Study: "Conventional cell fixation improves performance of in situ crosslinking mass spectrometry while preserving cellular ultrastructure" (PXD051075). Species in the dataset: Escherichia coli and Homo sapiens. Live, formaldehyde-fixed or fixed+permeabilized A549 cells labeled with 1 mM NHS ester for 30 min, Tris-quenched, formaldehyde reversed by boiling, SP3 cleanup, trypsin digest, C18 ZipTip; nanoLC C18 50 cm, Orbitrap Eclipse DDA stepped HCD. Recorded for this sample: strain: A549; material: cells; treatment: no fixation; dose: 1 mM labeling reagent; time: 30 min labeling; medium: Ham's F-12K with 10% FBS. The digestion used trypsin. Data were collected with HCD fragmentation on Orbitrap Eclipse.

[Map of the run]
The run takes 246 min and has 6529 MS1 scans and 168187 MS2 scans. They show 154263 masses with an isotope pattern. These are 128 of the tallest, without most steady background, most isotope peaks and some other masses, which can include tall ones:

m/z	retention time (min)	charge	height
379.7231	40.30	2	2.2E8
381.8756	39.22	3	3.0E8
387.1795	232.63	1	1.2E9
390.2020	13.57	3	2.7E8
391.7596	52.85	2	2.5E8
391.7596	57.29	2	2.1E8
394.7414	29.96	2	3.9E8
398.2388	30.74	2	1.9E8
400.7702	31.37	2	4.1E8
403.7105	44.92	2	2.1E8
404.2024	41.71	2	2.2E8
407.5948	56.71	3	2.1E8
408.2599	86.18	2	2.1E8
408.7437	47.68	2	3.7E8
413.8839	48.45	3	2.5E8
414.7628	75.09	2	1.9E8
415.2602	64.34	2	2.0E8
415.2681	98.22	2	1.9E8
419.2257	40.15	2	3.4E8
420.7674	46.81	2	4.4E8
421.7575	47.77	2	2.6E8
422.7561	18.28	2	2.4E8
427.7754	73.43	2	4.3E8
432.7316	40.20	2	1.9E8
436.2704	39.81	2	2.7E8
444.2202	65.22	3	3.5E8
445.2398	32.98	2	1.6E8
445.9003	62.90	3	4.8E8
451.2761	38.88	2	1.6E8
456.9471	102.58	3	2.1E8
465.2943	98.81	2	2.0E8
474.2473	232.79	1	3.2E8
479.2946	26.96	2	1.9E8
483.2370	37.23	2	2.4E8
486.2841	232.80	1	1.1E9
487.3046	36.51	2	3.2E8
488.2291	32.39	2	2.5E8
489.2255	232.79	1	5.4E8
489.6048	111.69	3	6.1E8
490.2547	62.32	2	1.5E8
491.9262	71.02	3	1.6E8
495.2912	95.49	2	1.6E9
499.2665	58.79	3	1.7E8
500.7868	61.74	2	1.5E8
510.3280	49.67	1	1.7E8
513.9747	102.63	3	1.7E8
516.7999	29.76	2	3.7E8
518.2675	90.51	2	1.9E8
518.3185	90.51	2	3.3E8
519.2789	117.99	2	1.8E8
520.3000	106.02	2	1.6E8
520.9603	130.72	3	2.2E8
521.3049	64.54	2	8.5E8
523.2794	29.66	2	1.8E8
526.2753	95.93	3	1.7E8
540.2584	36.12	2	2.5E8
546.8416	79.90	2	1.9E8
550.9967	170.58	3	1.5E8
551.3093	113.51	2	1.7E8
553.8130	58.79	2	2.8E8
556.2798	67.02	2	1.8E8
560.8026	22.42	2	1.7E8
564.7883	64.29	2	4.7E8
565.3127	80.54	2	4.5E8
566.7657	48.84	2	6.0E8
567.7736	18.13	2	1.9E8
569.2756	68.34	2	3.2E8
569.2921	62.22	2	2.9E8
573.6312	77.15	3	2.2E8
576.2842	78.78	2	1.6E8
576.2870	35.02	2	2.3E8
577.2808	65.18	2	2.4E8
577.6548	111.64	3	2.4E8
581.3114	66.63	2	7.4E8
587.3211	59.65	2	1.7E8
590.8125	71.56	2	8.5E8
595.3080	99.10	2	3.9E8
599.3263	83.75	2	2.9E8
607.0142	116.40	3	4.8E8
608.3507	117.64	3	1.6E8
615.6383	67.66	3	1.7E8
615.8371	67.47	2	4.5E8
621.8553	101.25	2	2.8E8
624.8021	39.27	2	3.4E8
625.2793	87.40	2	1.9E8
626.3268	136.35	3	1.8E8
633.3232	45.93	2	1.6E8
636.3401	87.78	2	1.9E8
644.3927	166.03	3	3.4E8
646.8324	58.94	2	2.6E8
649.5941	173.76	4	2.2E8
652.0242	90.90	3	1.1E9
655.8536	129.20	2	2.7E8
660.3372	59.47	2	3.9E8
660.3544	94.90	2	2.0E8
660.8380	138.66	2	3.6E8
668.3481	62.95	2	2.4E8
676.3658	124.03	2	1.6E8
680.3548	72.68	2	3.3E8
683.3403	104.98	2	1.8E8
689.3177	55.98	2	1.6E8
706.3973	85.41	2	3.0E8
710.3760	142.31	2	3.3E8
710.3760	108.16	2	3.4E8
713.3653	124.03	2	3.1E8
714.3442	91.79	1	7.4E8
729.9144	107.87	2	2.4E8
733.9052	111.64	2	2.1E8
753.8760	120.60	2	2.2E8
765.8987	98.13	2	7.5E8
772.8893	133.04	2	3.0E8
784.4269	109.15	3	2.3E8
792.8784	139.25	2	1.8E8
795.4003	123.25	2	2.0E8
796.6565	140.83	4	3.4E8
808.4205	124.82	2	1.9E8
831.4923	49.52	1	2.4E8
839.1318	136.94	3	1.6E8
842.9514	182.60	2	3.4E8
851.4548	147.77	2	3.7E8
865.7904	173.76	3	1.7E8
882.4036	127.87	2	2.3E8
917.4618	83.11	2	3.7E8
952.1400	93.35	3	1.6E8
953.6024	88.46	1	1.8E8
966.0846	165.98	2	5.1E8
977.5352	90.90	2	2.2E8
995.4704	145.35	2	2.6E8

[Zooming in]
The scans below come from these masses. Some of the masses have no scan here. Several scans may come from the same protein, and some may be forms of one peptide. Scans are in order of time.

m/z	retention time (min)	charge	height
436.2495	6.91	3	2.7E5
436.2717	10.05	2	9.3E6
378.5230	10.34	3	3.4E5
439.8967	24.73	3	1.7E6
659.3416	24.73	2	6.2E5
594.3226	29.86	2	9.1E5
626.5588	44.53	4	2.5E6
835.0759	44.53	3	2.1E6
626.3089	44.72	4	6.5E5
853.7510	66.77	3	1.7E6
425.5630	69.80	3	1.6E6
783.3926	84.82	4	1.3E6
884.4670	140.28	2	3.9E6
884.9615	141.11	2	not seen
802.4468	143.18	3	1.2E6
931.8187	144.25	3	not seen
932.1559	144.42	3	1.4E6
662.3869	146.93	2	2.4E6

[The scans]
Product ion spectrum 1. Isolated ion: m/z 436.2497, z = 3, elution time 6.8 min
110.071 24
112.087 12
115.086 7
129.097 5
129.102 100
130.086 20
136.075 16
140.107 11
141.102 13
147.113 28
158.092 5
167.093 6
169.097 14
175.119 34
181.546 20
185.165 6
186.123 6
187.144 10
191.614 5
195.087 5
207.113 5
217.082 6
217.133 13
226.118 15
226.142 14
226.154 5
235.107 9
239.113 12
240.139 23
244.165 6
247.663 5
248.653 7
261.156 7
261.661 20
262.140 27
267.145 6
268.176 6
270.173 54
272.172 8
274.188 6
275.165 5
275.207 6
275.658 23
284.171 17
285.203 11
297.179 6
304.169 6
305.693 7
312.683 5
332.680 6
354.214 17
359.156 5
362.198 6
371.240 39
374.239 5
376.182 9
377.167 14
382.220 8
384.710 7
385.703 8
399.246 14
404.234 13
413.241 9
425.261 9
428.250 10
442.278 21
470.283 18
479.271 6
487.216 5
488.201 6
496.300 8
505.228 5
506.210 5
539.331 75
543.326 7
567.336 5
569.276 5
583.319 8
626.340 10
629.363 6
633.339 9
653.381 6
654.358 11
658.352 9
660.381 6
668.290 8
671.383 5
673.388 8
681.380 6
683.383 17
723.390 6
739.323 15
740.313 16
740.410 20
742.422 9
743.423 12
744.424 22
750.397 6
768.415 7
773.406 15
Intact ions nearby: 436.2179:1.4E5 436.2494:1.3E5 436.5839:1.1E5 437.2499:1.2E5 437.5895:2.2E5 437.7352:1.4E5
Hits:
1. RKPNAGGSPAPVR (confidence 98%)
Matched peaks: imm R-NH3 112.09, y1-NH3 158.09, y1 175.12, y3^2 186.12, b4-NH3^2 240.14, b4^2 248.65, b2-NH3 268.18, y2 274.19, b5-H2O^2 275.17, b5-NH3^2 275.66, b5^2 284.17, b2 285.20, b6-NH3^2 304.17, b6^2 312.68, b7-NH3^2 332.68, y3-NH3 354.21, y8-NH3^2 362.20, y3 371.24, b8^2 384.71, y4 442.28, b4-NH3 479.27, b4 496.30, y5 539.33, b5 567.34, a7 653.38, b7 681.38, y7 683.38, y8 740.41, b8-H2O 750.40, b8 768.42
Probably mixed in: RKNPAAYENDK/3 at m/z 435.89, with y1 147.11, y2 262.14, y3 376.18, b3 399.25, y4 505.23, y5 668.29, y6 739.32

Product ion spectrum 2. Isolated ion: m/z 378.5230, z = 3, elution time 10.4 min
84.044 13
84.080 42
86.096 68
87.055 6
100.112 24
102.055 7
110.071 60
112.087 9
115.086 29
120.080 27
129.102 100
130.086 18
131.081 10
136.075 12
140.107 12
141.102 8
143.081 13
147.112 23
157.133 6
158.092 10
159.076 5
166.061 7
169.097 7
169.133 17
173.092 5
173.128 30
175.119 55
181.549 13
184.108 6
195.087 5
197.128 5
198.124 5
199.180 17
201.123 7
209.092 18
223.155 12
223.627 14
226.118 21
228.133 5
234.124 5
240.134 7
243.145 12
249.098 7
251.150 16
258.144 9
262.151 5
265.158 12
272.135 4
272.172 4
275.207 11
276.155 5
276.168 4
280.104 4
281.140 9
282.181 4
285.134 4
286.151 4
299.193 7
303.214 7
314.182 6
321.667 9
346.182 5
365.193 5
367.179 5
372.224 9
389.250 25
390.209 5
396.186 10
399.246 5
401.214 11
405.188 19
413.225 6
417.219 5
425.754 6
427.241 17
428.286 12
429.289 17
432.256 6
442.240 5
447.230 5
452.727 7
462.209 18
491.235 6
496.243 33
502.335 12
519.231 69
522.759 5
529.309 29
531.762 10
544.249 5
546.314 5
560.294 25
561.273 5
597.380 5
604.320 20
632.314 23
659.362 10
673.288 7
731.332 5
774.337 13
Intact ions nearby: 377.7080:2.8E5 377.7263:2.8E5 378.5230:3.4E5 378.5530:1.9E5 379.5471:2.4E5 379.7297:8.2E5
Hits:
1. AASLTEDRDR (confidence 99%)
Matched peaks: imm E-H2O 84.04, imm L/I 86.10, imm E 102.06, imm R-NH3 112.09, a2 115.09, b2 143.08, y1-NH3 158.09, y1 175.12, y3^2 223.63, y2-H2O 272.14, y4^2 281.14, y6^2 396.19, y7^2 452.73, y8^2 496.24, y9-H2O^2 522.76, y9^2 531.76, y4-NH3 544.25, y4 561.27, y5-NH3 673.29, y6-NH3 774.34

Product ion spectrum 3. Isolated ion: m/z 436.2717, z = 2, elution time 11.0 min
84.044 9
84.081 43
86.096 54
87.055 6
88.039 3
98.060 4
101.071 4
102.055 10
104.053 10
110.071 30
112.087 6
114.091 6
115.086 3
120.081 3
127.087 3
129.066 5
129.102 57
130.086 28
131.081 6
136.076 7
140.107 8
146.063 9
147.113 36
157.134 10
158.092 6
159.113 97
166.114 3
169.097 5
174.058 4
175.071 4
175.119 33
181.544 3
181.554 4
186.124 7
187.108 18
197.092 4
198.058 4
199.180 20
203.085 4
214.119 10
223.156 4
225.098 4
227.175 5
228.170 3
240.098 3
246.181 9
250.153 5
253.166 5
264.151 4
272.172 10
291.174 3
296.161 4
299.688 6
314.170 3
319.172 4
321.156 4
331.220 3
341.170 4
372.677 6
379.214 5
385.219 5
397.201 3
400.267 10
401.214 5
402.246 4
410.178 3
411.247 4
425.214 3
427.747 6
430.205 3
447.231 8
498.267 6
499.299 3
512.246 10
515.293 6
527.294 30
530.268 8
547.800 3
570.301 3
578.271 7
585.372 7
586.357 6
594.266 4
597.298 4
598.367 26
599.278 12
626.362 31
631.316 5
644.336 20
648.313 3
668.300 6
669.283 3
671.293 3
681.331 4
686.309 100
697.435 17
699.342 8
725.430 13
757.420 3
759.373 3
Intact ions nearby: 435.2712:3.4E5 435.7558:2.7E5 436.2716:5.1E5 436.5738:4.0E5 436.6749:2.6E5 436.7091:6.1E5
Hits: none found

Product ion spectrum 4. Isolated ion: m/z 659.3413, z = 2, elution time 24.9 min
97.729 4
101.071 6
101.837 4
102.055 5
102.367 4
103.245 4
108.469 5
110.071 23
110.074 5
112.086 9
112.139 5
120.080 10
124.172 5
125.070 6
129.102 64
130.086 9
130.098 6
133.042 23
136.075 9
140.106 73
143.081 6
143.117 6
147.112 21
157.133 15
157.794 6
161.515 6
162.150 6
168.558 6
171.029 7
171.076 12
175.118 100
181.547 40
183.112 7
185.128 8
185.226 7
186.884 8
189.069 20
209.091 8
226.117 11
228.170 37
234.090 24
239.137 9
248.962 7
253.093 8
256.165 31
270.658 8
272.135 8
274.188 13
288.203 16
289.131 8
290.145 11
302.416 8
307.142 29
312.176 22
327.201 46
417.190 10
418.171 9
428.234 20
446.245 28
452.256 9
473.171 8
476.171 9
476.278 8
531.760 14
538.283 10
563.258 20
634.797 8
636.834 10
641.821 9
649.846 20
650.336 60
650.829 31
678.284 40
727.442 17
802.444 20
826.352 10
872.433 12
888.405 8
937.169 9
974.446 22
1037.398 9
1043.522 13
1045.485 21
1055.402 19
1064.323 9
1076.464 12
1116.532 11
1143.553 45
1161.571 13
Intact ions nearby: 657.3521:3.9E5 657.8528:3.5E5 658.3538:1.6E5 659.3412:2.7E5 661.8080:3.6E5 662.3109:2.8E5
Against scan 2, the neutral mass is about 184.12 Da heavier. The peaks in common include scan 2's y1 and y9^2. Moved by the same mass: scan 2's b2 to 327.20 (b3 here).
Hits:
1. K[Propionyl]AASLTEDRDR (confidence 90%)
Matched peaks: imm E 102.06, imm R-NH3 112.09, a1 157.13, y1 175.12, a2 228.17, b2-NH3 239.14, b2 256.17, y2-H2O 272.14, y2 290.15, b3 327.20, y3-H2O 428.23, y3 446.25, y9^2 531.76, prec-H2O^2 650.34, prec-NH3^2 650.83, b8 872.43, y8-NH3 974.45, y9-NH3 1045.49, y10-NH3 1116.53, b10 1143.55

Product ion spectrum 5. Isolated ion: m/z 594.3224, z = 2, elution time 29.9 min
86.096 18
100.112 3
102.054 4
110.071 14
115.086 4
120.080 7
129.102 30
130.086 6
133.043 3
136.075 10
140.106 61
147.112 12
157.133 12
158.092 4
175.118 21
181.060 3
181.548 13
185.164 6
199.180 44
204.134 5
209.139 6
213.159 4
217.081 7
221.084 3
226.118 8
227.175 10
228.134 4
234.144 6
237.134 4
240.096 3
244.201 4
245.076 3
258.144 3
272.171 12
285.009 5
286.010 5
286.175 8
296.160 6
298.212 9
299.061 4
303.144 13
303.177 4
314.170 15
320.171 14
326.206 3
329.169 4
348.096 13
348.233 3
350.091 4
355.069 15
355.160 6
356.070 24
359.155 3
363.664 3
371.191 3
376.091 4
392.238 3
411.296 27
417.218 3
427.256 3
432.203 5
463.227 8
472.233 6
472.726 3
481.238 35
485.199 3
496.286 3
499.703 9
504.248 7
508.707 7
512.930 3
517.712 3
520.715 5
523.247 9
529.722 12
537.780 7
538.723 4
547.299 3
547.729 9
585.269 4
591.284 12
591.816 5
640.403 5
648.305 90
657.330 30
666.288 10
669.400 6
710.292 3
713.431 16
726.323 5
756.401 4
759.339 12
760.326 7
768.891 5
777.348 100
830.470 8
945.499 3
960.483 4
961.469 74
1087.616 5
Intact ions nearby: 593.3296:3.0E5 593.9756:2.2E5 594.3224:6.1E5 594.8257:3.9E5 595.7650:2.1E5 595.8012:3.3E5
Hits:
1. LLK[Propionyl]EGSSNQR (confidence 90%)
Matched peaks: imm L/I 86.10, imm E 102.05, y1-NH3 158.09, y1 175.12, a2 199.18, b2 227.18, int. K[Propionyl]E-CO 286.18, int. K[Propionyl]E-H2O 296.16, int. LK[Propionyl] 298.21, y2 303.18, int. K[Propionyl]E 314.17, int. K[Propionyl]EG 371.19, b3 411.30, y3 417.22, int. LK[Propionyl]E 427.26, y8-H2O^2 472.23, y8-NH3^2 472.73, y8^2 481.24, y4 504.25, y9^2 537.78, y5 591.28, y6 648.31, y7-H2O 759.34, y7-NH3 760.33, y7 777.35, y8 961.47

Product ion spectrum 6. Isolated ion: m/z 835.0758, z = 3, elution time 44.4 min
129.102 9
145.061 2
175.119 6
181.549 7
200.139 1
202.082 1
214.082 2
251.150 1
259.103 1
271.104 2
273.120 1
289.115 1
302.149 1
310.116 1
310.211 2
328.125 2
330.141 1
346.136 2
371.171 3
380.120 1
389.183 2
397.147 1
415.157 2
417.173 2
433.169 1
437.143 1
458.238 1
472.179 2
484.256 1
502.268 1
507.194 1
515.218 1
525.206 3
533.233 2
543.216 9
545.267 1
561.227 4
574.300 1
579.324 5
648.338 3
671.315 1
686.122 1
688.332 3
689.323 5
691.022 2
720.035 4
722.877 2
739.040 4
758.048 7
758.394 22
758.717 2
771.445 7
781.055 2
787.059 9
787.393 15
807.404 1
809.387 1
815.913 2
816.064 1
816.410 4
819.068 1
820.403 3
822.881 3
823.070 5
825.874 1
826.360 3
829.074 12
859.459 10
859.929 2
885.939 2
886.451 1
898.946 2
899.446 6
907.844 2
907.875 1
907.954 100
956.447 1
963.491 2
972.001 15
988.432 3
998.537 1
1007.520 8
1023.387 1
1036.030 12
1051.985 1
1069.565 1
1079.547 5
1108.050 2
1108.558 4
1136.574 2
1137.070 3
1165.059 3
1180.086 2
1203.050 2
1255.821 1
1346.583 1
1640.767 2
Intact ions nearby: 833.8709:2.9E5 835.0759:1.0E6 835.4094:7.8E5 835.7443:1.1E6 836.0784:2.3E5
Hits:
1. GSSGGSGAKPSDAASEAARPATSTLNR (confidence 99%)
Matched peaks: b2 145.06, y1 175.12, int. AK 200.14, int. SGG 202.08, b3-H2O 214.08, int. GGSG 259.10, b4-H2O 271.10, int. GSGA 273.12, b4 289.12, b5-H2O 328.13, b5 346.14, b6-H2O 415.16, b6 433.17, b7-H2O 472.18, a8 533.23, b8-H2O 543.22, b8 561.23, y11^2 579.32, b9-H2O 671.32, b9 689.32, y14^2 722.88, y24^3 758.05, y15^2 758.39, y25^3 787.06, y25^3 M+1 787.39, y16-NH3^2 807.40, y16^2 815.91, y26^3 816.06, b19^2 822.88, prec-H2O^3 829.07, y8 859.46, y18-H2O^2 898.95, y18-NH3^2 899.45, y18^2 907.95, y19-NH3^2 963.49, y19^2 972.00, b12 988.43, y9-NH3 998.54, y20^2 1007.52, y21^2 1036.03, y22^2 1079.55, y24^2 1136.57, y24^2 M+1 1137.07, b26^2 1165.06, y25^2 1180.09, b16 1346.58

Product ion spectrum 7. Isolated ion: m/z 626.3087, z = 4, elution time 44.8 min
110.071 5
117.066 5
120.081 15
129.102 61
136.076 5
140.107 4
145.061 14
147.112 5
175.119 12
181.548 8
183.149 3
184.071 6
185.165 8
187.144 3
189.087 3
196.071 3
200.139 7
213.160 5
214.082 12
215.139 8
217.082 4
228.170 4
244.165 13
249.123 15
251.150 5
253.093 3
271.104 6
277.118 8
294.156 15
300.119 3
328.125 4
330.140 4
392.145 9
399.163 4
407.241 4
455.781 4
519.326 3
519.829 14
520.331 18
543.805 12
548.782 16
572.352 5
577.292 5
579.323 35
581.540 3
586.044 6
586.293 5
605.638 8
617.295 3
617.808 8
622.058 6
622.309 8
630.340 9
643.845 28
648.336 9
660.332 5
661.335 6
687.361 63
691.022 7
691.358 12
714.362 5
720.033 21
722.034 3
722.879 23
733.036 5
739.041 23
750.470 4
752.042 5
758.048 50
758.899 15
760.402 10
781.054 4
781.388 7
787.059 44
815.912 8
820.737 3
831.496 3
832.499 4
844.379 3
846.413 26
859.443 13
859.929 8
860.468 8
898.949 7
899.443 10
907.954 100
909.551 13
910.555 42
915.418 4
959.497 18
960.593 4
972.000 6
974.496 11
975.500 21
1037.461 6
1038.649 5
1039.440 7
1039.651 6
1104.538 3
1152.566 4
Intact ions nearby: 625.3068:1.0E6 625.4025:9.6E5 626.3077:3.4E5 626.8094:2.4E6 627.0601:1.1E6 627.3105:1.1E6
Hits:
1. SSGGSGAK[Propionyl]PSDAASEAARPATSTLNR (confidence 40%)
Matched peaks: y1 175.12, b3-H2O 214.08, b4-H2O 271.10, int. PSD 300.12, y10^2 543.81, y11^2 579.32, y18^3 605.64, prec-NH3^4 622.06, prec-NH3^4 M+1 622.31, y12^2 643.85, y13^2 687.36, y14-NH3^2 714.36, y14^2 722.88, y16^2 815.91, y18-H2O^2 898.95, y18-NH3^2 899.44, y18^2 907.95

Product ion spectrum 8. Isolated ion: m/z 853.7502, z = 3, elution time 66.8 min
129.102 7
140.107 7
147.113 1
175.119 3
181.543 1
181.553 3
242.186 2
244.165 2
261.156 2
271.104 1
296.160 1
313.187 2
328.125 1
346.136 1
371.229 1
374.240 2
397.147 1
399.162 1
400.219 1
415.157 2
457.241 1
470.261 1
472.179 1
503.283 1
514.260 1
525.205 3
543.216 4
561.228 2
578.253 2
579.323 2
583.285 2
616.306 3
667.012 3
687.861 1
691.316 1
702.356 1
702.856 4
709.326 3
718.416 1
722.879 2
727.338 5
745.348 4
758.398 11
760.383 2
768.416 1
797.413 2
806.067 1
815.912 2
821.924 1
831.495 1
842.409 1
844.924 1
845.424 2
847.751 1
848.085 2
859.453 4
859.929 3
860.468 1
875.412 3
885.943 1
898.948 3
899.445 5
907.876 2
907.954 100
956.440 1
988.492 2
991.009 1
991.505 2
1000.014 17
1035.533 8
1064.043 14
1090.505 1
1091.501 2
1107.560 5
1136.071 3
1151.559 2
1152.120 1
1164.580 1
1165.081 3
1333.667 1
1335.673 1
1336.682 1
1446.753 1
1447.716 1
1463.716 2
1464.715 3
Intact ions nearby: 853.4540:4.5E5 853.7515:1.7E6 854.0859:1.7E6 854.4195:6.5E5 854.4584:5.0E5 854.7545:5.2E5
Relative to scan 6, the neutral mass is about 56.02 Da heavier. The peaks in common include that scan's b5, b8, y1, y11^2, y14^2, y15^2, y16^2 and y18^2. Moved by the same mass, divided by the ion's charge: scan 6's b9 to 745.35, y19^2 to 1000.01, y20^2 to 1035.53, y21^2 to 1064.04, y22^2 to 1107.56.
Hits:
1. GSSGGSGAK[Propionyl]PSDAASEAARPATSTLNR (confidence 90%)
Matched peaks: y1 175.12, b4-H2O 271.10, int. GAK[Propionyl] 313.19, b5-H2O 328.13, b5 346.14, int. SGAK[Propionyl] 400.22, b6-H2O 415.16, b7-H2O 472.18, b8-H2O 543.22, b8 561.23, y11^2 579.32, y14^2 722.88, b9-H2O 727.34, b9 745.35, y15^2 758.40, y16^2 815.91, prec-H2O^3 847.75, prec-H2O^3 M+1 848.09, y18-H2O^2 898.95, y18-NH3^2 899.45, y18^2 907.95, y19-H2O^2 991.01, y19-NH3^2 991.51, y19^2 1000.01, y20^2 1035.53, y21^2 1064.04, y22^2 1107.56, y23^2 1136.07, y24^2 1164.58

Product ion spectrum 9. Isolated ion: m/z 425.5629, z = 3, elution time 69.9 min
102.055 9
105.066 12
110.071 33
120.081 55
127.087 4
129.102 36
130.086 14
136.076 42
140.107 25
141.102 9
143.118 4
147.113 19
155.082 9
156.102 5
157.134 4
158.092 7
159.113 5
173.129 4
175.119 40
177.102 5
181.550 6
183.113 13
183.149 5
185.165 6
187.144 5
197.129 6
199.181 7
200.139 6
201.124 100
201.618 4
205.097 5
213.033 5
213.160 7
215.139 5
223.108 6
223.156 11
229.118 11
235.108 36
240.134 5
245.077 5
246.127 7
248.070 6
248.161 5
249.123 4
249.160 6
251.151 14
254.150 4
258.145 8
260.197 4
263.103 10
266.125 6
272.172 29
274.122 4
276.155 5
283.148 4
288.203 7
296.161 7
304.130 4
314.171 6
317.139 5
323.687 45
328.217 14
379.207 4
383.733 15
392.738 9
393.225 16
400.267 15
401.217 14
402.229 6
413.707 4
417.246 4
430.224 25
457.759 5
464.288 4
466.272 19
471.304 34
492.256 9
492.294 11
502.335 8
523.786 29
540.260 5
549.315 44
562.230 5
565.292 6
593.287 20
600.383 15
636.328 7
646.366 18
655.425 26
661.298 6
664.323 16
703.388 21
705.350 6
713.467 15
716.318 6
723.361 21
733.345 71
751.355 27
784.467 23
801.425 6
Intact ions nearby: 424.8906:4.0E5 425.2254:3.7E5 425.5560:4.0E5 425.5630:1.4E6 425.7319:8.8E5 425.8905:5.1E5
Hits:
1. DLDFEK[Propionyl]AKPR (confidence 90%)
Matched peaks: imm E 102.06, imm F 120.08, y1-NH3 158.09, y1 175.12, a2 201.12, b2 229.12, y2 272.17, y5^2 328.22, y6-H2O^2 383.73, y6^2 392.74, y3 400.27, y7-NH3^2 457.76, y7^2 466.27, y4 471.30, y8^2 523.79, y5 655.43, y6 784.47

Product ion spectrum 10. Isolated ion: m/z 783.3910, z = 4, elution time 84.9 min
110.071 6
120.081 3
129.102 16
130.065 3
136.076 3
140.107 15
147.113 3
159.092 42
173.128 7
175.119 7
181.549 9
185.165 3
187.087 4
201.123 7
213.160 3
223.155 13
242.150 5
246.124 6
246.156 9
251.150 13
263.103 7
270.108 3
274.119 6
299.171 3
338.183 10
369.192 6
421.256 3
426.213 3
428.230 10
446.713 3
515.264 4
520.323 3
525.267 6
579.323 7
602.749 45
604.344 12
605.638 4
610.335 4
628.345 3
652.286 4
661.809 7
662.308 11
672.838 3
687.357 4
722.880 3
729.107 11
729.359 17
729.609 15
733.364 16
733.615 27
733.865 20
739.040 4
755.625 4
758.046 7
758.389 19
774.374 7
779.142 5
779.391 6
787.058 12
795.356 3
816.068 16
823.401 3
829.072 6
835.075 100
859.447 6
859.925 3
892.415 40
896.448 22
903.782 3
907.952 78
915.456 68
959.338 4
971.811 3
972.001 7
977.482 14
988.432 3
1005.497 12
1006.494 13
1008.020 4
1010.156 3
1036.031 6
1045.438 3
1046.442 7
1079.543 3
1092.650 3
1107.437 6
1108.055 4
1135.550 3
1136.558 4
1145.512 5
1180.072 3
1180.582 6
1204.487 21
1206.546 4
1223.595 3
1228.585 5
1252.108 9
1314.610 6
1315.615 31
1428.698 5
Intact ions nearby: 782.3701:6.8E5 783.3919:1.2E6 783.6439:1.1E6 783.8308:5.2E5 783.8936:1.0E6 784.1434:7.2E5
Relative to scan 8, the neutral mass is about 571.31 Da heavier. Recurring here: that scan's y1, y11^2, y14^2, y15^2 and y18^2.
Hits:
1. LSWGK[Propionyl]GSSGGSGAKPSDAASEAARPATSTLNR (confidence 90%)
Matched peaks: imm W 159.09, a2 173.13, y1 175.12, b2 201.12, int. GK[Propionyl] 242.15, int. SW-CO 246.12, int. SW 274.12, int. GK[Propionyl]G 299.17, b3-H2O 369.19, b4-H2O 426.21, int. WGK[Propionyl] 428.23, int. SWGK[Propionyl] 515.26, y11^2 579.32, y18^3 605.64, b5-H2O 610.34, b5 628.35, y13^2 687.36, y14^2 722.88, y30^4 733.36, y30^4 M+1 733.62, y30^4 M+2 733.87, y23^3 739.04, y15^2 758.39, prec-NH3^4 779.14, prec-NH3^4 M+1 779.39, y25^3 787.06, y26^3 816.07, y27^3 835.08, y28^3 896.45, y18^2 907.95, y29^3 915.46, y19^2 972.00, y30^3 977.48, y31^3 1006.49, y21^2 1036.03, y22^2 1079.54, y23^2 1108.06, b24^2 1136.56, y25^2 1180.07, y25^2 M+1 1180.58, y26^2 1223.60, y27^2 1252.11

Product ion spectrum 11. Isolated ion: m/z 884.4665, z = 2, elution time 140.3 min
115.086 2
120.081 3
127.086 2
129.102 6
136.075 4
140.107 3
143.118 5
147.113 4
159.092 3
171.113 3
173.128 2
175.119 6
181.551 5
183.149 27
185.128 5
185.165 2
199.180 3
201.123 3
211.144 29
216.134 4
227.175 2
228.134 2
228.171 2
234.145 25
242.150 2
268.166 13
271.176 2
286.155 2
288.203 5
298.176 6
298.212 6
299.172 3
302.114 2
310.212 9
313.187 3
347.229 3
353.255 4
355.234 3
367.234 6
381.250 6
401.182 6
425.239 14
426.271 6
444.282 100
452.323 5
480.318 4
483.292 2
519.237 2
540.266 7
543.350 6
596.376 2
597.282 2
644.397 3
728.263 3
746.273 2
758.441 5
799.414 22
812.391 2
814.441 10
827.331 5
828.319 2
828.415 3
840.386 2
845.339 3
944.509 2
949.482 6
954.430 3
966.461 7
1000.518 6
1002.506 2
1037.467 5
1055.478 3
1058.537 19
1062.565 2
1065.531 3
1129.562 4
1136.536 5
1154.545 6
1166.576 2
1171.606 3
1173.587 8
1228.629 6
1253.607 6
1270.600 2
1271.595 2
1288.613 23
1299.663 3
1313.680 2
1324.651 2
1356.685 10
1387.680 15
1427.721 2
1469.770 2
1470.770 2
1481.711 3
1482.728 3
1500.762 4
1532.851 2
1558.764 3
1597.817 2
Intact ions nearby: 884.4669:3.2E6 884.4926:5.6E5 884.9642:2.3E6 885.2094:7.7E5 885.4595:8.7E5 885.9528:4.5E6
Hits:
1. GLPLVDDGGWNTVPISK (confidence 99%)
Matched peaks: y1-H2O 129.10, a2 143.12, y1 147.11, imm W 159.09, b2 171.11, int. TV-CO 173.13, int. LP-CO 183.15, int. TV 201.12, int. LP 211.14, y2-H2O 216.13, y2 234.15, b3 268.17, int. TVP 298.18, int. PLV 310.21, y3 347.23, a4 353.26, b4 381.25, int. PLVD 425.24, y4-H2O 426.27, y4 444.28, a5 452.32, b5 480.32, int. PLVDD 540.27, y5 543.35, y6 644.40, y7 758.44, y15^2 799.41, y11 1173.59, y12-H2O 1270.60, y12-NH3 1271.60, y12 1288.61, b13 1324.65, y13 1387.68, y14 1500.76, y15 1597.82

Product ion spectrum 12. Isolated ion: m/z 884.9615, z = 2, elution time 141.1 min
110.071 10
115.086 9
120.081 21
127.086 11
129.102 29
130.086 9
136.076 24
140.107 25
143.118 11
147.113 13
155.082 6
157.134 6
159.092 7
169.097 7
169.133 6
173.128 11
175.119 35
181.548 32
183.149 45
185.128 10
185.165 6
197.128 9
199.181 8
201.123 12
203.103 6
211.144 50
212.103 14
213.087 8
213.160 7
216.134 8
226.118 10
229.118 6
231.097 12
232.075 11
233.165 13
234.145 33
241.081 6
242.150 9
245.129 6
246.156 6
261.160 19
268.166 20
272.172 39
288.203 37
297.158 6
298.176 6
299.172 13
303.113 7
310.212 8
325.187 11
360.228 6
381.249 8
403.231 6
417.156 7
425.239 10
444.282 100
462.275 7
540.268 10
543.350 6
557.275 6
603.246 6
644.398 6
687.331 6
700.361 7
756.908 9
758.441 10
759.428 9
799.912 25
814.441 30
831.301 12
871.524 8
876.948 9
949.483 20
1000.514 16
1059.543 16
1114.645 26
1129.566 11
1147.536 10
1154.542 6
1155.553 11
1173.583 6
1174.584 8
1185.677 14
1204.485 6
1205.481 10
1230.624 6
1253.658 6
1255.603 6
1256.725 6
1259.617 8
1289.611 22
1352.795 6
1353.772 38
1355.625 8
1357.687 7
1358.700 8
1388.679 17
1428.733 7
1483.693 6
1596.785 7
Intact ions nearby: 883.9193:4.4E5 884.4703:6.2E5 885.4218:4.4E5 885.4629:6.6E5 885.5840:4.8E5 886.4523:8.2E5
Against scan 11, the neutral mass is about 0.99 Da heavier. The peaks in common include scan 11's b3, b4, y1, y2, y4, y5 and y6. Moved by the same mass, divided by the ion's charge: scan 11's y7 to 759.43, y11 to 1174.58, y12 to 1289.61, y13 to 1388.68, y15^2 to 799.91.
Hits:
1. GLPLVDDGGWN[Deamidated]TVPISK (confidence 90%)
Matched peaks: y1-H2O 129.10, y1-NH3 130.09, a2 143.12, y1 147.11, imm W 159.09, y2-H2O 216.13, y2 234.15, b3 268.17, int. TVP 298.18, int. PLV 310.21, b4 381.25, int. PLVD 425.24, y4 444.28, int. PLVDD 540.27, y5 543.35, y6 644.40, y7 759.43, y15^2 799.91, y10 1059.54, y11 1174.58, y12 1289.61, y13 1388.68

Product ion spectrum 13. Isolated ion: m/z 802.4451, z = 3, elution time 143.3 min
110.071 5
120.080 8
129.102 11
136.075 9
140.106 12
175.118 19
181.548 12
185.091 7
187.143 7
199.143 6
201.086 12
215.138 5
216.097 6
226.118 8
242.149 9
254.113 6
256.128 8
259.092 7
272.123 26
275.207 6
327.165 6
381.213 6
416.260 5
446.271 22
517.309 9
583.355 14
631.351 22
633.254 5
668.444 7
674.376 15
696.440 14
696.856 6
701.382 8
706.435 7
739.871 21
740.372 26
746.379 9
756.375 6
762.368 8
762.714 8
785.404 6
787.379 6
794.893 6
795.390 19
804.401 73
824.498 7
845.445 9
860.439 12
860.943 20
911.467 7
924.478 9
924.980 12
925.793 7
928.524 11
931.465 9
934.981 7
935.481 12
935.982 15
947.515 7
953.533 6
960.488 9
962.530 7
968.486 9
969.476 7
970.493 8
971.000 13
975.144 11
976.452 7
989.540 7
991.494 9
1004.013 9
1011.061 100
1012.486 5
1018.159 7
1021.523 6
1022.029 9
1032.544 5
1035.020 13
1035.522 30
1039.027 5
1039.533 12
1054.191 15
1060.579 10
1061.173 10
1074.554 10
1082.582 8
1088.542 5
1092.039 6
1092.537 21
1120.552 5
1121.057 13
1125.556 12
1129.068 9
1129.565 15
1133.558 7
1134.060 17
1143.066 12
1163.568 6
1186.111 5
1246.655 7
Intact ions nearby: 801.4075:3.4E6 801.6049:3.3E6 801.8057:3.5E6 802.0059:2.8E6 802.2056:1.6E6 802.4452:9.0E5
Hits:
1. EAALPPVSPLK[Propionyl]AALSEEELEKK (confidence 30%)
Matched peaks: y1-H2O 129.10, b2 201.09, b3-H2O 254.11, b3 272.12, y2 275.21, b18-H2O^2 935.98, y17-H2O^2 953.53, y17^2 962.53, y8 991.49, y18^2 1011.06, y11 1246.66

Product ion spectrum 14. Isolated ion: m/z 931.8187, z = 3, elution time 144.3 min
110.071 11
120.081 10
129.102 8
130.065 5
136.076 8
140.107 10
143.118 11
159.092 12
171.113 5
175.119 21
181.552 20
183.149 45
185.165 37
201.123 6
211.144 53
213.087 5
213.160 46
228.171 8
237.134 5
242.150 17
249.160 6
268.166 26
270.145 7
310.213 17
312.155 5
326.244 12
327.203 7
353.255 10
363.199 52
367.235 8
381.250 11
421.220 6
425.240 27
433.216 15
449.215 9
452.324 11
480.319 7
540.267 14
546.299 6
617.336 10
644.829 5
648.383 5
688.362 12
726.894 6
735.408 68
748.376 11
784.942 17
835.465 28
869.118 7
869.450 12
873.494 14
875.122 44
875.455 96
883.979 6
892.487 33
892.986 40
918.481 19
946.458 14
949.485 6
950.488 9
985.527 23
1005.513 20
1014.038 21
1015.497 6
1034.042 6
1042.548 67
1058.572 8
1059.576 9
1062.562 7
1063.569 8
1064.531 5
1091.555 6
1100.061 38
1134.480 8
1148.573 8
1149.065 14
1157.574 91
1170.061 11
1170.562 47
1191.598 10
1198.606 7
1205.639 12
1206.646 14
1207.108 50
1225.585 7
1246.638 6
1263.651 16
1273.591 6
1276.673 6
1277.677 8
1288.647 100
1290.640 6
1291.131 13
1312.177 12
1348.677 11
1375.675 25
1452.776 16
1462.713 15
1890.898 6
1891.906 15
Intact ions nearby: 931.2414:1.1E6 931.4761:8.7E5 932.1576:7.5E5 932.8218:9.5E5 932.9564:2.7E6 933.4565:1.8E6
Relative to scan 11, the neutral mass is about 1025.52 Da heavier. Shared peaks include that scan's b2, b3, b4 and b5. Shifted by that mass, divided by the ion's charge: that scan's y15^2 to 1312.18 (y24^2 here).
Hits:
1. GLPLVDDGGWNTVPISK[Propionyl]GSRPIDTSR (confidence 75%)
Matched peaks: a2 143.12, imm W 159.09, b2 171.11, y1 175.12, b3 268.17, int. PLV 310.21, a4 353.26, y3 363.20, b4 381.25, int. PLVD 425.24, a5 452.32, b5 480.32, int. PLVDD 540.27, y6 688.36, y13-NH3^2 726.89, y13^2 735.41, y14^2 784.94, y15^2 835.47, y24^3 875.12, y24^3 M+1 875.46, y16-NH3^2 883.98, y16^2 892.49, y16^2 M+1 892.99, y17^2 985.53, y18^2 1014.04, y19-NH3^2 1034.04, y19^2 1042.55, y20-NH3^2 1091.56, y20^2 1100.06, y21-H2O^2 1148.57, y21-NH3^2 1149.07, y21^2 1157.57, y22-NH3^2 1198.61, y22^2 1207.11, b12 1225.59, y23^2 1263.65, y24^2 1312.18, y13-NH3 1452.78

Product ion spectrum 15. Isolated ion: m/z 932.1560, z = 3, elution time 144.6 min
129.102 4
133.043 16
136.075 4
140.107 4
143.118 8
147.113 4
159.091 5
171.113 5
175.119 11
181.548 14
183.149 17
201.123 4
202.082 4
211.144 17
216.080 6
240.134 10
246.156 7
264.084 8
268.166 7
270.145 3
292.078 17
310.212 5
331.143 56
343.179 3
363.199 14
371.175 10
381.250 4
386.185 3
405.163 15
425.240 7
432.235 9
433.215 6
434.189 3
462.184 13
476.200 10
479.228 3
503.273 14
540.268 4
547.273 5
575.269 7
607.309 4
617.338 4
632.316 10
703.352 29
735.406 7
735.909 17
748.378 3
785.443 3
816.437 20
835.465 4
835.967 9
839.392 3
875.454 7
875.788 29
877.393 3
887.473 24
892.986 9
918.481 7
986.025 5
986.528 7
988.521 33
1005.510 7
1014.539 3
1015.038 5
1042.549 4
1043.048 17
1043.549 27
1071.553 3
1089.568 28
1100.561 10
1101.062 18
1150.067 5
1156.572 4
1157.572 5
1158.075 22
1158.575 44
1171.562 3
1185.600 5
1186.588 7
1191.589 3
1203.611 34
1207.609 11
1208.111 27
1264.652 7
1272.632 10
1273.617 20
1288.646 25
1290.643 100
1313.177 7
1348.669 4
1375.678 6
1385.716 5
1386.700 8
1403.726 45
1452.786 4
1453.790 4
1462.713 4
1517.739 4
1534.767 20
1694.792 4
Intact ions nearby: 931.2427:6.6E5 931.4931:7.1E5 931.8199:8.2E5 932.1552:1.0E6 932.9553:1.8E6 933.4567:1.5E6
Relative to scan 11, this peptide measures about 1026.53 Da heavier. Recurring here: that scan's b2, b3 and b4.
Hits:
1. GLPLVDDGGWNTVPISK[Carbamidomethyl]GSRPIDTSR (confidence 70%)
Matched peaks: a2 143.12, imm W 159.09, b2 171.11, y1 175.12, b3 268.17, int. PLV 310.21, y3 363.20, b4 381.25, int. PLVD 425.24, int. PLVDD 540.27, y13^2 735.91, y14^2 785.44, y15^2 835.97, y24^3 875.45, y16^2 892.99, y17^2 986.03, y17^2 M+1 986.53, y9 988.52, y18^2 1014.54, y18^2 M+1 1015.04, y19^2 1043.05, y19^2 M+1 1043.55, y20^2 1100.56, y20^2 M+1 1101.06, y21^2 1158.08, y21^2 M+1 1158.58, y22^2 1207.61, b23-NH3^2 1208.11, y13-H2O 1452.79, y13-NH3 1453.79

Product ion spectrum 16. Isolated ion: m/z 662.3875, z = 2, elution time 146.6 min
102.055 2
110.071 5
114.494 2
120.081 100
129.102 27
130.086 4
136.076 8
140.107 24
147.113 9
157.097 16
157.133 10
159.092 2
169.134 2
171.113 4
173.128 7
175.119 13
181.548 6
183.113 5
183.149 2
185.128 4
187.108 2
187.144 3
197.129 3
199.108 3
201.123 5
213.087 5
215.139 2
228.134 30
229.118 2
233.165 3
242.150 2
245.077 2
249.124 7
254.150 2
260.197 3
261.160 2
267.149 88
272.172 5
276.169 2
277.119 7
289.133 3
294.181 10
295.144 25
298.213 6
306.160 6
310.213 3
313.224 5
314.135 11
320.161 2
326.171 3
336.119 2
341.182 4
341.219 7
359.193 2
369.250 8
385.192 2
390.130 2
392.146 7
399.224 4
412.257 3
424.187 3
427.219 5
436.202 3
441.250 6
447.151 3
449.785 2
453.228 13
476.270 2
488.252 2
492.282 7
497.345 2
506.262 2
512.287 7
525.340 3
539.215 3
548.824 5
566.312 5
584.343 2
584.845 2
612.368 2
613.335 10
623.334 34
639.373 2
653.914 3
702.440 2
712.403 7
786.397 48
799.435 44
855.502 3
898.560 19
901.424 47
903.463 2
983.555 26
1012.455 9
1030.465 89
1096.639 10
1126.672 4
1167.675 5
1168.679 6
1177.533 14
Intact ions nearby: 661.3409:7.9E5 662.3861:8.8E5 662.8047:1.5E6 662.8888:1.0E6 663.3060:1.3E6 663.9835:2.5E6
Hits:
1. GVALK[Propionyl]SVTAFFK (confidence 90%)
Matched peaks: imm F 120.08, a2 129.10, y1-NH3 130.09, y1 147.11, b2 157.10, b3 228.13, y2-H2O 276.17, y2 294.18, a4 313.22, int. TAF 320.16, b4 341.22, int. SVTA 359.19, int. ALK[Propionyl] 369.25, y3 441.25, y8^2 492.28, a5 497.35, y4 512.29, b5 525.34, y9^2 548.82, y10^2 584.34, y10^2 M+1 584.85, b6 612.37, y5 613.34, y6 712.40, y7 799.44, y8 983.56, y9 1096.64, y10 1167.68, y10 M+1 1168.68

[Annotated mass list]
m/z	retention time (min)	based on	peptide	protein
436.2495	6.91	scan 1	RKPNAGGSPAPVR	MAP7D1
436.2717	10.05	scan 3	unknown	-
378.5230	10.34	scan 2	AASLTEDRDR	EIF4G1
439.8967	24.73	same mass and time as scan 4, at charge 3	K[Propionyl]AASLTEDRDR	EIF4G1
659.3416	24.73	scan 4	K[Propionyl]AASLTEDRDR	EIF4G1
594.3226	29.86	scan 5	LLK[Propionyl]EGSSNQR	EIF4G1
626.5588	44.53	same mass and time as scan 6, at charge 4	GSSGGSGAKPSDAASEAARPATSTLNR	EIF4G1
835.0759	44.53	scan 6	GSSGGSGAKPSDAASEAARPATSTLNR	EIF4G1
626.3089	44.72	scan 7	SSGGSGAK[Propionyl]PSDAASEAARPATSTLNR (only a guess)	EIF4G1, if the peptide is right
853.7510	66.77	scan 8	GSSGGSGAK[Propionyl]PSDAASEAARPATSTLNR	EIF4G1
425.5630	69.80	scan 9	DLDFEK[Propionyl]AKPR	EIF4G1 (or a close relative)
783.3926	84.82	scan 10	LSWGK[Propionyl]GSSGGSGAKPSDAASEAARPATSTLNR	EIF4G1
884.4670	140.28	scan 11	GLPLVDDGGWNTVPISK	EIF4G1
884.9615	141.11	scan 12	GLPLVDDGGWN[Deamidated]TVPISK	EIF4G1
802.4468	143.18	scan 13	EAALPPVSPLK[Propionyl]AALSEEELEKK (only a guess)	EIF4G1, if the peptide is right
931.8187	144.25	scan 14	GLPLVDDGGWNTVPISK[Propionyl]GSRPIDTSR (uncertain)	EIF4G1, if the peptide is right
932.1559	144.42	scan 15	GLPLVDDGGWNTVPISK[Carbamidomethyl]GSRPIDTSR (uncertain)	EIF4G1, if the peptide is right
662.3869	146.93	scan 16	GVALK[Propionyl]SVTAFFK	EIF4G1

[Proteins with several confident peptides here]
- Scans 2, 4, 5, 6, 8, 9, 10, 11, 12 and 16: 8 peptides of Eukaryotic translation initiation factor 4 gamma 1 (EIF4G1, Q04637). These scans cover residues 945-954, 1043-1059, 1091-1122, 1206-1216, 1450-1459 and 1576-1587 of its 1599 residues. 1 of the peptides could also come from a close relative. Scans 7, 13, 14 and 15 may belong here too.